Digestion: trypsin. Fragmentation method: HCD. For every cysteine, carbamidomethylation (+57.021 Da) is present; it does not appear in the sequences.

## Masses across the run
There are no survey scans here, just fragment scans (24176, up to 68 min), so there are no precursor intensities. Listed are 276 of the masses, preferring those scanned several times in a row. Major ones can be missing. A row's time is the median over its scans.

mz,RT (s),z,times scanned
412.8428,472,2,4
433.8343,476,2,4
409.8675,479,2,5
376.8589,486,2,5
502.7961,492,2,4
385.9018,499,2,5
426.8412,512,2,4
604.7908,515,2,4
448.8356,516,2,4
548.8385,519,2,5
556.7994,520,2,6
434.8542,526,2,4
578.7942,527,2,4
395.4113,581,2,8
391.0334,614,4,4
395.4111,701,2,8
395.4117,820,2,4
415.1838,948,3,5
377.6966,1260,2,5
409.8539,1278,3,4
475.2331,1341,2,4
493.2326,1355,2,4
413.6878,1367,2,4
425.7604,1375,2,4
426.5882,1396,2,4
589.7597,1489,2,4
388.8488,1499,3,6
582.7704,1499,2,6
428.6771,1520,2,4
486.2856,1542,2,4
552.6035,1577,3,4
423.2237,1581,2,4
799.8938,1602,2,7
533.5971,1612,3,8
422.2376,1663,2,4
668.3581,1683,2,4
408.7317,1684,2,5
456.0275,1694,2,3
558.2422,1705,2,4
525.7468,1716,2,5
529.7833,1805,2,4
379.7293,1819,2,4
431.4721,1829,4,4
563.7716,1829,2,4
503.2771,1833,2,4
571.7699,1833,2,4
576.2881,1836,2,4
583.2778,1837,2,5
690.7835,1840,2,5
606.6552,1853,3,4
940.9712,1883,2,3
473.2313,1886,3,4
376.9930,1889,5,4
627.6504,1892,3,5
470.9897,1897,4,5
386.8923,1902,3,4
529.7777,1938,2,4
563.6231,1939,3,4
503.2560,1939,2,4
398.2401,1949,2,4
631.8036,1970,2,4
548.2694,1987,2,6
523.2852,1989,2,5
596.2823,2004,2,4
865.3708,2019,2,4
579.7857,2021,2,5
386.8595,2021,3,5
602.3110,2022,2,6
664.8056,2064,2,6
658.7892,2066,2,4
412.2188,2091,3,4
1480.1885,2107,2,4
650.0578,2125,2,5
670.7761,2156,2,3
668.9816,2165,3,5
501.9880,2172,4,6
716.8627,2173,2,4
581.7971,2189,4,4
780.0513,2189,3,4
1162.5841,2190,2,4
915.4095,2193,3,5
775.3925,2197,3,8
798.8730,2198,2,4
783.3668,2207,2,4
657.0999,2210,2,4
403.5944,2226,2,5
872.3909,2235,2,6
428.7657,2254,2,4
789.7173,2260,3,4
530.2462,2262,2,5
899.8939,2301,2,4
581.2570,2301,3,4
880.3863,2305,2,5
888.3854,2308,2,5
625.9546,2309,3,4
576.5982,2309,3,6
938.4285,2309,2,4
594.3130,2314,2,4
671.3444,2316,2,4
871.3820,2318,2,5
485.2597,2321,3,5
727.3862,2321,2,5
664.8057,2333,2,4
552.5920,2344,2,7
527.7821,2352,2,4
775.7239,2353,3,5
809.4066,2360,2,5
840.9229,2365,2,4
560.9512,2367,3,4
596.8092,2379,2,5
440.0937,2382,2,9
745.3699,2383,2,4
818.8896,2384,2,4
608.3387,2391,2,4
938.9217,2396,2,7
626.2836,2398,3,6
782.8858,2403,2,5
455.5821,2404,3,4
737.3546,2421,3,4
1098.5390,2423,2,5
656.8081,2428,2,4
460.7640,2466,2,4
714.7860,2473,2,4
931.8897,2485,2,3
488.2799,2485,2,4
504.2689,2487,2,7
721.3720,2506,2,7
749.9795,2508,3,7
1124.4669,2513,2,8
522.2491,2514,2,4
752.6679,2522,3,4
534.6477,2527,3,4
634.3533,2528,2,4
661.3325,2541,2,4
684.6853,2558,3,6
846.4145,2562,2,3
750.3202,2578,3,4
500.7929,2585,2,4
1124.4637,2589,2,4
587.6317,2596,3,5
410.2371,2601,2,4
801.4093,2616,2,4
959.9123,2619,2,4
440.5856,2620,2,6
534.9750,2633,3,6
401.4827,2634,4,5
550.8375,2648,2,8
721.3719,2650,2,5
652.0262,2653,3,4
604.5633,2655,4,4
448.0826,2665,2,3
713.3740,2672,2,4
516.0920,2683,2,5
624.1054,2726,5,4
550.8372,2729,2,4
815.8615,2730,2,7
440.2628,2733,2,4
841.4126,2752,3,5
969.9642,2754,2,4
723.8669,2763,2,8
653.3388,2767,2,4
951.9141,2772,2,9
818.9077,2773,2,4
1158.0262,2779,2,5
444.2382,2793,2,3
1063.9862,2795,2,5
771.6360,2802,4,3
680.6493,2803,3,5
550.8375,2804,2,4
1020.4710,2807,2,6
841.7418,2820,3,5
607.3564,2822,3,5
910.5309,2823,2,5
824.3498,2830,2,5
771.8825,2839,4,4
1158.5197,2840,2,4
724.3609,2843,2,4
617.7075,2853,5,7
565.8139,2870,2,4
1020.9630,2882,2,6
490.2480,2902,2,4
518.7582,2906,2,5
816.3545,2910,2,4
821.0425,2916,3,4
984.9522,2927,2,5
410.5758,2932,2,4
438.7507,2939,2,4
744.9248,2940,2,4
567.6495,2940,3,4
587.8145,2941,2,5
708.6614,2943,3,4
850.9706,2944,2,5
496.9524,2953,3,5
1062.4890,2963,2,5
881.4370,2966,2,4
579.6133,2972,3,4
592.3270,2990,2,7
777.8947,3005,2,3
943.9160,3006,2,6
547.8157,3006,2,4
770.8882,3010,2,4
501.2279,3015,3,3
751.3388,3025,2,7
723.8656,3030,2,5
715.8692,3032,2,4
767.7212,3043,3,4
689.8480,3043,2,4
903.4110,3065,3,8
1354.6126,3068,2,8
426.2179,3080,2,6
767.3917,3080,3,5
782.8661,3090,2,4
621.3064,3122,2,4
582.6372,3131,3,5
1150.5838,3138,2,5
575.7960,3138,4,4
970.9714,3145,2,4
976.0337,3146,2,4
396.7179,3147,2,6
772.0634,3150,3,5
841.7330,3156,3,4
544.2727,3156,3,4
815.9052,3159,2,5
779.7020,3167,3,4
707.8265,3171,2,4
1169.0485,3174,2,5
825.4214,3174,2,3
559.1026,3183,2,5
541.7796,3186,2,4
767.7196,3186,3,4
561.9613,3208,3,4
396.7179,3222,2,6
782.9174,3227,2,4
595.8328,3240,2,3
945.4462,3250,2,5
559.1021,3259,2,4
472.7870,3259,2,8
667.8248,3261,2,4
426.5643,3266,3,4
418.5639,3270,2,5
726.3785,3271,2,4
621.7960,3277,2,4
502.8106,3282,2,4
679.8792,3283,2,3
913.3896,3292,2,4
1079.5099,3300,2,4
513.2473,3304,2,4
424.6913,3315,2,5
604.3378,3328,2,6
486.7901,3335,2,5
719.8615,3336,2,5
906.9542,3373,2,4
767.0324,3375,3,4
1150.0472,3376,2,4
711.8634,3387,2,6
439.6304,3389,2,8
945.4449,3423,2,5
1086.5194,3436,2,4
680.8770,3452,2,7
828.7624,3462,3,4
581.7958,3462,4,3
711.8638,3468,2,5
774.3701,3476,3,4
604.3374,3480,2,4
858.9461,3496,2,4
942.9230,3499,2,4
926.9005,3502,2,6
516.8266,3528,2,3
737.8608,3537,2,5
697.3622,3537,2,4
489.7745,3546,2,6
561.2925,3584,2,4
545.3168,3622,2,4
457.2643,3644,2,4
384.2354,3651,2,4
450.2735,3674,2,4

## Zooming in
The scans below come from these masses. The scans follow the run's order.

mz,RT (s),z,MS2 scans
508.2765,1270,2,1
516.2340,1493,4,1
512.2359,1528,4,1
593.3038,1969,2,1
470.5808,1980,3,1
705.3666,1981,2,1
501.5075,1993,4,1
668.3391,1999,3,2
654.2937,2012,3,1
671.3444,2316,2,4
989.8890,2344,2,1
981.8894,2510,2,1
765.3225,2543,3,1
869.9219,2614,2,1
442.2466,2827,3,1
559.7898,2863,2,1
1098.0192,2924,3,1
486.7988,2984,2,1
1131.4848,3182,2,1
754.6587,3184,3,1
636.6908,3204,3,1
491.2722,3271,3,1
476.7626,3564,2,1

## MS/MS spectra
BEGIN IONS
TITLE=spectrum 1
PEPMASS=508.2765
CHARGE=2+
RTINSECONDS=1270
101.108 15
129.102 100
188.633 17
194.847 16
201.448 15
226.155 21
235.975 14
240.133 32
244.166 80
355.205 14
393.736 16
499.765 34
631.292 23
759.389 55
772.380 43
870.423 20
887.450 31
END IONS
Fragment annotation: 101.11 (a1), 129.10 (y1-H2O), 226.16 (y2-H2O), 240.13 (b2-NH3), 244.17 (y2), 499.77 (prec-NH3^2), 631.29 (y5), 759.39 (y6), 772.38 (b6), 870.42 (y7-NH3), 887.45 (y7)
Match: KQKEEEPK
Conf.: confident, 99%

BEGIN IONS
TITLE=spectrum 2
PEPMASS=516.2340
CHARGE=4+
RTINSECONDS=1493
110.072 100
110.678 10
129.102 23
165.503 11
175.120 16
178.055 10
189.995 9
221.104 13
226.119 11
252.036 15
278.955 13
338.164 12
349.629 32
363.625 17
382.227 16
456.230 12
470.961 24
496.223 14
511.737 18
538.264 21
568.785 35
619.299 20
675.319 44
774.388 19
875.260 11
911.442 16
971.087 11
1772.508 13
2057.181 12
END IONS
Fragment annotation: 110.07 (imm(H)), 175.12 (y1), 221.10 (b2-CH4SO), 226.12 (int PQ), 338.16 (y5^2), 363.63 (b6^2), 456.23 (y7^2), 511.74 (prec-H2O^4), 538.26 (y4), 568.79 (y9^2), 619.30 (y10^2), 675.32 (y5), 774.39 (y6), 911.44 (y7)
Match: M[+15.9949]HCSGHVTPQHVHEAYR
Conf.: confident, 99%

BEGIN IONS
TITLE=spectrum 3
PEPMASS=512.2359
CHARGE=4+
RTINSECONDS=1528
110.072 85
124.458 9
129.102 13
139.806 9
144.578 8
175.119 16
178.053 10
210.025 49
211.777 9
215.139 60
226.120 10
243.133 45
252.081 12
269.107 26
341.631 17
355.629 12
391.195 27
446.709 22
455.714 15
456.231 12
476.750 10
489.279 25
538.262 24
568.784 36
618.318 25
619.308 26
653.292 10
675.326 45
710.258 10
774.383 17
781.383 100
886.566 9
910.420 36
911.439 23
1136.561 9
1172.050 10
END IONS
Compared with scan 2, this peptide measures about 15.99 Da lighter. Shared peaks include that scan's y1, y4, y5, y6, y7, y7^2, y9^2 and y10^2. Shifted by that mass, divided by the ion's charge: that scan's b6^2 to 355.63.
Fragment annotation: 110.07 (imm(H)), 175.12 (y1), 269.11 (b2), 355.63 (b6^2), 456.23 (y7^2), 538.26 (y4), 568.78 (y9^2), 619.31 (y10^2), 675.33 (y5), 710.26 (b6), 774.38 (y6), 911.44 (y7), 1136.56 (y9)
Match: MHCSGHVTPQHVHEAYR
Conf.: confident, 99%

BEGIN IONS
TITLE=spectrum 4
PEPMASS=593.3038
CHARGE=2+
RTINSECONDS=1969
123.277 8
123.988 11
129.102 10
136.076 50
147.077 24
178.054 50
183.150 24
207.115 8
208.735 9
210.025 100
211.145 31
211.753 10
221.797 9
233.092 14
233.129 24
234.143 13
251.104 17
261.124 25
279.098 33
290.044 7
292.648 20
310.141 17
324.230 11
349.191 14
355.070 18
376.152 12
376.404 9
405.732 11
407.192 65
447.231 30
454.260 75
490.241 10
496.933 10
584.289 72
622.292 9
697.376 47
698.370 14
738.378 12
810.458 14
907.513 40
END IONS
Fragment annotation: 136.08 (imm(Y)), 183.15 (int PL-CO), 211.15 (int PL), 251.10 (a2), 279.10 (b2), 292.65 (y5^2), 324.23 (int PLL), 349.19 (y6^2), 376.15 (b3), 405.73 (y7^2), 447.23 (y4), 454.26 (y8^2), 584.29 (y5), 697.38 (y6), 810.46 (y7), 907.51 (y8)
Match: YDPLLHGNTR
Conf.: confident, 99%

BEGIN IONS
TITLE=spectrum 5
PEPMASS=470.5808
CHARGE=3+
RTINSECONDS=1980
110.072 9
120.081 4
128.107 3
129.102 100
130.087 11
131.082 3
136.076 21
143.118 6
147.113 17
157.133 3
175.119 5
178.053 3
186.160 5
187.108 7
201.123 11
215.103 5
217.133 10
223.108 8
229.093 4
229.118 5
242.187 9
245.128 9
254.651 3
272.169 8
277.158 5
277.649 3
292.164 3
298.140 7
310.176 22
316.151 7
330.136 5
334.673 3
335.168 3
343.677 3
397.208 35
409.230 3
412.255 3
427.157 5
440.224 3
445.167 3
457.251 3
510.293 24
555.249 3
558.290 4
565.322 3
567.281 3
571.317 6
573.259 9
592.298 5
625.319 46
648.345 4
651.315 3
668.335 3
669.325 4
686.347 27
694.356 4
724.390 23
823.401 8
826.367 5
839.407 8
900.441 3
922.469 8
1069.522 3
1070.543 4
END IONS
Fragment annotation: 129.10 (y1-H2O), 130.09 (y1-NH3), 136.08 (imm(Y)), 147.11 (y1), 187.11 (int DV-CO), 201.12 (int IS), 215.10 (int DV), 229.09 (int GGN), 229.12 (int DI), 242.19 (b2), 277.16 (b6-H2O^2), 277.65 (b6-NH3^2), 292.16 (y2-H2O), 298.14 (int TDV-H2O), 310.18 (y2), 316.15 (int TDV), 334.67 (b7-H2O^2), 343.68 (b7^2), 397.21 (y3), 510.29 (y4), 571.32 (b6), 625.32 (y5), 668.34 (b7-H2O), 669.33 (b7-NH3), 686.35 (b7), 724.39 (y6), 839.41 (y7), 900.44 (b9)
Match: LKGGNTDVDISYK
Conf.: confident, 99%
Another precursor seems to contribute: LKPFVEEGVHPR, charge 3, m/z 469.93; its peaks: 175.12 (y1), 272.17 (y2), 409.23 (y3), 565.32 (y5), 823.40 (y7), 922.47 (y8)

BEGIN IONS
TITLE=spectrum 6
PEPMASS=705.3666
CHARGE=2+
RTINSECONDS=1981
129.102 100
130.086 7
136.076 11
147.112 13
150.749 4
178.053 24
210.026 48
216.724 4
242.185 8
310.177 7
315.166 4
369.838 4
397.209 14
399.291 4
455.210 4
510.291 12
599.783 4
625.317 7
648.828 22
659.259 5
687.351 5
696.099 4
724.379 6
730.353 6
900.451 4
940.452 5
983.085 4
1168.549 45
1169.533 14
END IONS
The same neutral mass as scan 5, in a different charge state and at about the same time. Recurring here: scan 5's b2, b9, y1, y2, y3, y4, y5 and y6.
Fragment annotation: 129.10 (y1-H2O), 130.09 (y1-NH3), 136.08 (imm(Y)), 147.11 (y1), 242.19 (b2), 310.18 (y2), 397.21 (y3), 510.29 (y4), 625.32 (y5), 648.83 (y12^2), 724.38 (y6), 900.45 (b9), 940.45 (y8), 1168.55 (y11)
Match: LKGGNTDVDISYK
Conf.: confident, 99%

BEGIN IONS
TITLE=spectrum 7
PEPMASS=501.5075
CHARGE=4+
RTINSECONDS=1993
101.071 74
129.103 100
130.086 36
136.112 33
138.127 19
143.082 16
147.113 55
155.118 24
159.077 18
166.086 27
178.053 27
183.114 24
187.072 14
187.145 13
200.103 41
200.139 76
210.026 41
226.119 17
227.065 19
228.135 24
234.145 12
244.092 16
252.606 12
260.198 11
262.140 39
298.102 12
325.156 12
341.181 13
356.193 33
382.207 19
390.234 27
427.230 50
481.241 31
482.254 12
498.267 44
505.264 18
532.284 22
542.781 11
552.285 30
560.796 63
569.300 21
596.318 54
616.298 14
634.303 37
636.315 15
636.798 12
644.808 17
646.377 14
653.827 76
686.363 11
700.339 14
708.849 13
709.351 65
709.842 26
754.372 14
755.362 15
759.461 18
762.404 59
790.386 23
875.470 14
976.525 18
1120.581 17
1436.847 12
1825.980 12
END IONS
Fragment annotation: 101.07 (imm(Q)), 129.10 (y1-H2O), 130.09 (y1-NH3), 143.08 (int AA), 147.11 (y1), 159.08 (int DA-CO), 187.07 (int DA), 200.10 (int QA), 200.14 (a2), 228.14 (b2), 244.09 (int QD), 262.14 (y2), 356.19 (b3), 390.23 (y3), 427.23 (b4), 481.24 (b5-NH3), 498.27 (b5), 505.26 (y4), 532.28 (y9^2), 552.29 (b6-NH3), 560.80 (y10^2), 569.30 (b6), 596.32 (y11^2), 616.30 (y5-H2O), 634.30 (y5), 653.83 (y12^2), 708.85 (y13-H2O^2), 709.35 (y13-NH3^2), 762.40 (y6), 976.53 (y8), 1120.58 (y10)
Match: NLQAAAQDAGSTIKEDKDK
Conf.: confident, 99%

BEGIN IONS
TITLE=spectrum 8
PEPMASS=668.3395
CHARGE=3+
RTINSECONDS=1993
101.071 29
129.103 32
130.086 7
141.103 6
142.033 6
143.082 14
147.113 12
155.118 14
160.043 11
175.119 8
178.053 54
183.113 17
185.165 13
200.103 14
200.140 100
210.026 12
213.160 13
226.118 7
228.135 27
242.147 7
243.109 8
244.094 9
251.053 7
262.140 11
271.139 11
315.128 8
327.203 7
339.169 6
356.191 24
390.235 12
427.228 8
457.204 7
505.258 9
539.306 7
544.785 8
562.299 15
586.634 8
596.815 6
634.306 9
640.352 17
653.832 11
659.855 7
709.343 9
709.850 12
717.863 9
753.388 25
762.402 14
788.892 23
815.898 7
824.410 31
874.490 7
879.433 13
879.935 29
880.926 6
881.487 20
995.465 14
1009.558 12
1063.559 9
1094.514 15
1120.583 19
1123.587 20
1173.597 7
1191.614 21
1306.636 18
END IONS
The same neutral mass as scan 7, at another charge and at about the same time. Shared peaks include scan 7's y1, y2, y3, y4, y5, y6, y10 and y12^2.
Fragment annotation: 101.07 (imm(Q)), 129.10 (y1-H2O), 130.09 (y1-NH3), 143.08 (int AA), 147.11 (y1), 200.10 (int QA), 200.14 (a2), 228.14 (b2), 242.15 (int LQ), 244.09 (int QD), 262.14 (y2), 271.14 (int QAA), 315.13 (int AQD), 339.17 (b3-NH3), 356.19 (b3), 390.24 (y3), 427.23 (b4), 505.26 (y4), 634.31 (y5), 653.83 (y12^2), 709.34 (y13-NH3^2), 709.85 (y13-NH3^2 isotope), 717.86 (y13^2), 753.39 (y14^2), 762.40 (y6), 788.89 (y15^2), 815.90 (y16-NH3^2), 824.41 (y16^2), 879.43 (y17-H2O^2), 879.94 (y17-NH3^2), 1063.56 (y9), 1120.58 (y10), 1173.60 (y11-H2O), 1191.61 (y11), 1306.64 (y12)
Match: NLQAAAQDAGSTIKEDKDK
Conf.: confident, 99%

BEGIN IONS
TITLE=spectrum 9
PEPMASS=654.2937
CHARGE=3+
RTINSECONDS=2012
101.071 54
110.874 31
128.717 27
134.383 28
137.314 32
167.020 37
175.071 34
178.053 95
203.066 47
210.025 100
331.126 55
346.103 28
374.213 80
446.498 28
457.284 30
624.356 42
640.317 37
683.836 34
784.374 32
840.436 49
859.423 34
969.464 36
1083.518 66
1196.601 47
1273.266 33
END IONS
Fragment annotation: 101.07 (imm(Q)), 175.07 (a2), 203.07 (b2), 331.13 (b3), 374.21 (y3), 624.36 (y5), 840.44 (y7), 969.46 (y8), 1083.52 (y9), 1196.60 (y10)
Match: SDQAESM[+15.9949]LNESEHIAQR
Conf.: confident, 99%

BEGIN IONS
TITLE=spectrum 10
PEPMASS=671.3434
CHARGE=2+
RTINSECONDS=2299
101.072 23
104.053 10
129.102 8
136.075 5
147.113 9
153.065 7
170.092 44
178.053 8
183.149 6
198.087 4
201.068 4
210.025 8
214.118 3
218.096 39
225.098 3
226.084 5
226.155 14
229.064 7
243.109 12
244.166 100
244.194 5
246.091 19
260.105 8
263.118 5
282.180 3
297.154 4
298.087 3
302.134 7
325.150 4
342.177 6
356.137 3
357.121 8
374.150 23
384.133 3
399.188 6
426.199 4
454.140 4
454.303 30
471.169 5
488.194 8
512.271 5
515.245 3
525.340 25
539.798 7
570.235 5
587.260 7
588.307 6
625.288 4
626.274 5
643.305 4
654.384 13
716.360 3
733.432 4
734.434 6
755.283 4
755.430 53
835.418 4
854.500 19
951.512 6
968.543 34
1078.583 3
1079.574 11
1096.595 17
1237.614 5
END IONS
Fragment annotation: 101.07 (imm(Q)), 104.05 (imm(M)), 129.10 (y1-H2O), 147.11 (y1), 214.12 (int NV), 218.10 (a2), 226.16 (y2-H2O), 229.06 (b2-NH3), 243.11 (int QN), 244.17 (y2), 246.09 (b2), 260.11 (int MQ), 282.18 (int API), 302.13 (int TEA), 342.18 (int QNV), 356.14 (b3-H2O), 357.12 (b3-NH3), 374.15 (b3), 399.19 (int TEAP), 454.30 (y4), 471.17 (b4-NH3), 488.19 (b4), 525.34 (y5), 539.80 (y10-H2O^2), 570.24 (b5-NH3), 587.26 (b5), 654.38 (y6), 755.43 (y7), 854.50 (y8), 951.51 (y9-NH3), 968.54 (y9), 1078.58 (y10-H2O), 1079.57 (y10-NH3), 1096.60 (y10)
Match: NMQNVTEAPIPK
Conf.: confident, 99%

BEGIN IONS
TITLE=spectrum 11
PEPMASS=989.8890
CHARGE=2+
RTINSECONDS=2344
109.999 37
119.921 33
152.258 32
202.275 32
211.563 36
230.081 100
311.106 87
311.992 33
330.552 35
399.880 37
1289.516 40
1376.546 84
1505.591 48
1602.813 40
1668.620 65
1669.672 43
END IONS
Fragment annotation: 311.11 (b2), 1289.52 (y11), 1376.55 (y12), 1505.59 (y13)
Match: YM[+15.9949]YESSESDTYMETAR
Conf.: probable, 90%

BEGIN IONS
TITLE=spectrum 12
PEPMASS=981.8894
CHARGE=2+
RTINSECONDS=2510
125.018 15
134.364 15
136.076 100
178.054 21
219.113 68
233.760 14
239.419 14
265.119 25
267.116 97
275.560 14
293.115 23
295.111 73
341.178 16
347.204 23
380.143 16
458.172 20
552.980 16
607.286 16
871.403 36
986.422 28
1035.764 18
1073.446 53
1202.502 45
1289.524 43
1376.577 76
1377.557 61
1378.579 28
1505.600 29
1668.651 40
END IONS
Compared with scan 11, the neutral mass is about 16.00 Da lighter. The peaks in common include that scan's y11 and y13. Shifted by that mass: that scan's b2 to 295.11.
Fragment annotation: 136.08 (imm(Y)), 265.12 (int TY), 267.12 (a2), 293.12 (int YE), 295.11 (b2), 347.20 (y3), 380.14 (int YES), 458.17 (b3), 607.29 (y5), 871.40 (y7), 986.42 (y8), 1073.45 (y9), 1202.50 (y10), 1289.52 (y11), 1376.58 (y12), 1505.60 (y13), 1668.65 (y14)
Match: YMYESSESDTYMETAR
Conf.: confident, 99%

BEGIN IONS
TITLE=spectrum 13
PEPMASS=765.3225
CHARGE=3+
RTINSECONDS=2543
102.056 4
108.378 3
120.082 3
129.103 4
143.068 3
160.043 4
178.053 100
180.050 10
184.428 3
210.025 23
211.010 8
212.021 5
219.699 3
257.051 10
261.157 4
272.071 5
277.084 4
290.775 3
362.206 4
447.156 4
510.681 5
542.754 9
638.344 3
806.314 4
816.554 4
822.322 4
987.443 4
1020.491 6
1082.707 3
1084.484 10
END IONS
Fragment annotation: 102.06 (a1), 129.10 (y1-H2O), 261.16 (y2), 272.07 (b2-H2O), 362.21 (y3), 542.75 (y9^2), 638.34 (y5), 987.44 (y8), 1084.48 (y9)
Match: ECEM[+15.9949]EIETATPM[+15.9949]SDYLTNK
Conf.: probable, 90%

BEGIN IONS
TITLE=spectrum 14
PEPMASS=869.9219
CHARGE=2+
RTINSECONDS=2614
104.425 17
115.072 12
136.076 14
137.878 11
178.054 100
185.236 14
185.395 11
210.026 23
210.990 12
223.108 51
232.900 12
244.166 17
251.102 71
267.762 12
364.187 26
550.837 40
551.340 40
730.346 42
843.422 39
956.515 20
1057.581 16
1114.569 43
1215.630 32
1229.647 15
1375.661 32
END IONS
Fragment annotation: 136.08 (imm(Y)), 223.11 (a2), 244.17 (y2), 251.10 (b2), 364.19 (b3), 730.35 (y7), 843.42 (y8), 956.52 (y9), 1215.63 (y12), 1375.66 (y13)
Match: SYICTGTLLNNGNSPK
Conf.: confident, 99%

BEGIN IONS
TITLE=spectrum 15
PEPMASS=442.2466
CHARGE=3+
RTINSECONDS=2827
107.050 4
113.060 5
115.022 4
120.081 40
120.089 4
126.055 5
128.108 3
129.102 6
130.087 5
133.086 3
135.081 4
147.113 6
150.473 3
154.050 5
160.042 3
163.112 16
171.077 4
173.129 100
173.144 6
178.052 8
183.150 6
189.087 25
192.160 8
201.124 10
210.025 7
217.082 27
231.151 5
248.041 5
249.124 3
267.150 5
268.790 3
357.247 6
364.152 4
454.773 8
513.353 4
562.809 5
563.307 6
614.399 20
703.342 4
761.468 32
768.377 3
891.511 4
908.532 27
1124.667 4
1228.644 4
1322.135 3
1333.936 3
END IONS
Fragment annotation: 120.08 (imm(F)), 129.10 (y1-H2O), 130.09 (y1-NH3), 147.11 (y1), 173.13 (a2), 189.09 (int SE-CO), 201.12 (b2), 217.08 (int SE), 249.12 (int FT), 357.25 (y3), 364.15 (int SEF), 454.77 (y7^2), 513.35 (y4), 562.81 (y9^2), 563.31 (y9^2 isotope), 614.40 (y5), 761.47 (y6), 891.51 (y7-NH3), 908.53 (y7)
Match: SLSEFFTRPLK
Conf.: confident, 99%

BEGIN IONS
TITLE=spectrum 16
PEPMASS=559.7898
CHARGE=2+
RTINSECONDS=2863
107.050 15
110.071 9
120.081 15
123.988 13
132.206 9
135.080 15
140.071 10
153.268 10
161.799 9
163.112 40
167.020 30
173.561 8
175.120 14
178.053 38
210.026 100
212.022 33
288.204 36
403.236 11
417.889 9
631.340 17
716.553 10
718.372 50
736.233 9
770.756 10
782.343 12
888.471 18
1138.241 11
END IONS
Fragment annotation: 175.12 (y1), 288.20 (y2), 403.24 (y3), 631.34 (y5), 718.37 (y6), 888.47 (y8)
Match: ETGLSLDDLR
Conf.: confident, 99%

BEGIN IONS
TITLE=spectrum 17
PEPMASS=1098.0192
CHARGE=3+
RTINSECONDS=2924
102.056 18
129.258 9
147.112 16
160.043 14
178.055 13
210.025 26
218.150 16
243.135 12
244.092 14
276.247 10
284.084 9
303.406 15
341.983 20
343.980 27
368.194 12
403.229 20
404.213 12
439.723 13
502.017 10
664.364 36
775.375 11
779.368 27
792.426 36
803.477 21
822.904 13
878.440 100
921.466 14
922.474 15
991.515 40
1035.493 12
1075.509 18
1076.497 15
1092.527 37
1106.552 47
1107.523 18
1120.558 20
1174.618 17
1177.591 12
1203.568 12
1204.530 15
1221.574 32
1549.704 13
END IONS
Fragment annotation: nothing assigned
Match: no confident match

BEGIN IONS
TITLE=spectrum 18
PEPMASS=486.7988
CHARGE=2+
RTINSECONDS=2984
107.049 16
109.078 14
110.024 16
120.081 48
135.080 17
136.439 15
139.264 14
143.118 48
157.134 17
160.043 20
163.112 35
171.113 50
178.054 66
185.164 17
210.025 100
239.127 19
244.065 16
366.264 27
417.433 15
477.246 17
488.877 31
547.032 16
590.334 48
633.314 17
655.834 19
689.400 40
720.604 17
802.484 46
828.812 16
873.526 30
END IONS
Fragment annotation: 143.12 (a2), 171.11 (b2), 239.13 (y4^2), 477.25 (y4), 590.33 (y5), 689.40 (y6), 802.48 (y7), 873.53 (y8)
Match: VALVLCLGK
Conf.: confident, 99%

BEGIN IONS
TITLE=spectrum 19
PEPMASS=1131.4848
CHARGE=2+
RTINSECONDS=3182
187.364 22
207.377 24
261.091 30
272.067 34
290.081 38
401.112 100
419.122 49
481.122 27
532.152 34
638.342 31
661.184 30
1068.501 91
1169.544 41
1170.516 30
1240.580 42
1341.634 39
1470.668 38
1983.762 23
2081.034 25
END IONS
Fragment annotation: 261.09 (int EM), 272.07 (b2-H2O), 290.08 (b2), 401.11 (b3-H2O), 419.12 (b3), 532.15 (b4-H2O), 638.34 (y5), 661.18 (b5-H2O), 1068.50 (y9), 1169.54 (y10), 1240.58 (y11), 1341.63 (y12), 1470.67 (y13)
Match: ECEMEIETATPMSDYLTNK
Conf.: probable, 90%

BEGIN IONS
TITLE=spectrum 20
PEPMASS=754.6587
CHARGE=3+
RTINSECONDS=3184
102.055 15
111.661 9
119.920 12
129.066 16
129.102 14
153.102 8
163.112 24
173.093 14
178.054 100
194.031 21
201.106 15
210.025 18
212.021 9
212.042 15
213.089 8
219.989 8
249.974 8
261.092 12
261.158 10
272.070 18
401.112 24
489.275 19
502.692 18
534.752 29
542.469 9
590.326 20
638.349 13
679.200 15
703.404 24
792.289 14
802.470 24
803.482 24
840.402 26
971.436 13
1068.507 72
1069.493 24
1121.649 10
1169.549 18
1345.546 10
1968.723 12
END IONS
The same neutral mass as scan 19, in a different charge state and at about the same time. Shared peaks include scan 19's y5, y9 and y10.
Fragment annotation: 102.06 (a1), 129.10 (y1-H2O), 173.09 (y3-NH3^2), 261.16 (y2), 272.07 (b2-H2O), 401.11 (b3-H2O), 534.75 (y9^2), 638.35 (y5), 679.20 (b5), 792.29 (b6), 840.40 (y7), 971.44 (y8), 1068.51 (y9), 1169.55 (y10)
Match: ECEMEIETATPMSDYLTNK
Conf.: probable, 90%

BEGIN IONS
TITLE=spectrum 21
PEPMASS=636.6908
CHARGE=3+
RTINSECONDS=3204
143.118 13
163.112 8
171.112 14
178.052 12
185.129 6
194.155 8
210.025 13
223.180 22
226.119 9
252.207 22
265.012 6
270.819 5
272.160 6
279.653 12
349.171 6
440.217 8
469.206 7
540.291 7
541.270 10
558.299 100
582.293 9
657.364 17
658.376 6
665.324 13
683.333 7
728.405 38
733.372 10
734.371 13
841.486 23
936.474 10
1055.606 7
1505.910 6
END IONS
Fragment annotation: 143.12 (a2), 171.11 (b2), 185.13 (int IA), 226.12 (int PQ), 272.16 (b3), 279.65 (y5^2), 469.21 (int PQDQ), 540.29 (y5-H2O), 541.27 (y5-NH3), 558.30 (y5), 657.36 (y6), 683.33 (int PQDQLT), 728.41 (y7), 841.49 (y8), 936.47 (b9-H2O)
Match: GLTPQDQLTIIAVPQASR
Conf.: probable, 90%

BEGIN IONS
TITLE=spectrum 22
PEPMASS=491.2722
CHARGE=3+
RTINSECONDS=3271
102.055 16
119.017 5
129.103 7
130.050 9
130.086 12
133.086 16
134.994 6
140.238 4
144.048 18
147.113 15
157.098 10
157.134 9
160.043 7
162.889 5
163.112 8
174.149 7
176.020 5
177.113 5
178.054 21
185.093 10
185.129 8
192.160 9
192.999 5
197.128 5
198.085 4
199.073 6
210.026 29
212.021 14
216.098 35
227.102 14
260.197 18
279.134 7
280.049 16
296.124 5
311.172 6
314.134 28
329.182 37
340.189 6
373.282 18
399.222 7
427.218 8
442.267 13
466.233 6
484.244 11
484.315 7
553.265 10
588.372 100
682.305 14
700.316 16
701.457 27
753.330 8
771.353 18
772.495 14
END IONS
Fragment annotation: 102.06 (imm(E)), 129.10 (y1-H2O), 130.09 (y1-NH3), 147.11 (y1), 157.10 (a2), 157.13 (int AI-CO), 185.09 (b2), 185.13 (int AI), 216.10 (int SQ), 227.10 (int PE), 260.20 (y2), 296.12 (b3-H2O), 311.17 (int ISQ-H2O), 314.13 (b3), 329.18 (int ISQ), 340.19 (int PEI), 373.28 (y3), 399.22 (a4), 427.22 (b4), 442.27 (y8-H2O^2), 466.23 (b5-H2O), 484.24 (b5), 484.32 (y4-NH3), 553.27 (b6-H2O), 588.37 (y5), 682.31 (b7-H2O), 700.32 (b7), 701.46 (y6), 771.35 (b8), 772.50 (y7)
Match: SPEIGSEAISQLLK
Conf.: confident, 98%

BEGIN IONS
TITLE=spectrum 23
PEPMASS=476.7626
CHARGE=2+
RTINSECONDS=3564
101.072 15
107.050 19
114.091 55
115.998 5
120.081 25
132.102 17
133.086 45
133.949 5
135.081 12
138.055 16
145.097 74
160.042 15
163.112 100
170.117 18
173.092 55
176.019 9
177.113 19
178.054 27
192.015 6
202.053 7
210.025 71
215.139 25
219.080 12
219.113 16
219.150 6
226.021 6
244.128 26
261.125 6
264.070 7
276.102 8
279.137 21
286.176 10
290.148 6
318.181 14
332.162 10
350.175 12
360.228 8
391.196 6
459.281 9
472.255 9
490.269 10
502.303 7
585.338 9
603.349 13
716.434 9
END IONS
Fragment annotation: 114.09 (y1-H2O), 120.08 (imm(F)), 132.10 (y1), 145.10 (a2), 173.09 (b2), 215.14 (y2-CH4SO), 244.13 (b3), 261.13 (y2-H2O), 279.14 (y2), 286.18 (y3-CH4SO), 290.15 (int AAF), 318.18 (int AFV), 332.16 (y3-H2O), 350.18 (y3), 360.23 (int FVL), 391.20 (b4), 472.26 (b5-H2O), 490.27 (b5), 585.34 (b6-H2O), 603.35 (b6), 716.43 (y7-CH4SO)
Match: TAAFVLAM[+15.9949]L
Conf.: confident, 99%

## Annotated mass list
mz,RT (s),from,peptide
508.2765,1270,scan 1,KQKEEEPK
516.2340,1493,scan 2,M[+15.9949]HCSGHVTPQHVHEAYR
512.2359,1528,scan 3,MHCSGHVTPQHVHEAYR
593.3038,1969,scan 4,YDPLLHGNTR
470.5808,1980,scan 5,LKGGNTDVDISYK
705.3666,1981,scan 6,LKGGNTDVDISYK
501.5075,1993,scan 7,NLQAAAQDAGSTIKEDKDK
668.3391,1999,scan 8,NLQAAAQDAGSTIKEDKDK
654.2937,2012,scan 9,SDQAESM[+15.9949]LNESEHIAQR
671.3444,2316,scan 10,NMQNVTEAPIPK
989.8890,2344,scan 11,YM[+15.9949]YESSESDTYMETAR
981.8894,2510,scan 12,YMYESSESDTYMETAR
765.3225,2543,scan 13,ECEM[+15.9949]EIETATPM[+15.9949]SDYLTNK
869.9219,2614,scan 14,SYICTGTLLNNGNSPK
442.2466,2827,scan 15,SLSEFFTRPLK
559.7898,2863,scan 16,ETGLSLDDLR
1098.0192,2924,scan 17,unknown
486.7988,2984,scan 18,VALVLCLGK
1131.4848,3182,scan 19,ECEMEIETATPMSDYLTNK
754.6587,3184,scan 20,ECEMEIETATPMSDYLTNK
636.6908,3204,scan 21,GLTPQDQLTIIAVPQASR
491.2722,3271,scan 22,SPEIGSEAISQLLK
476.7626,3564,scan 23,TAAFVLAM[+15.9949]L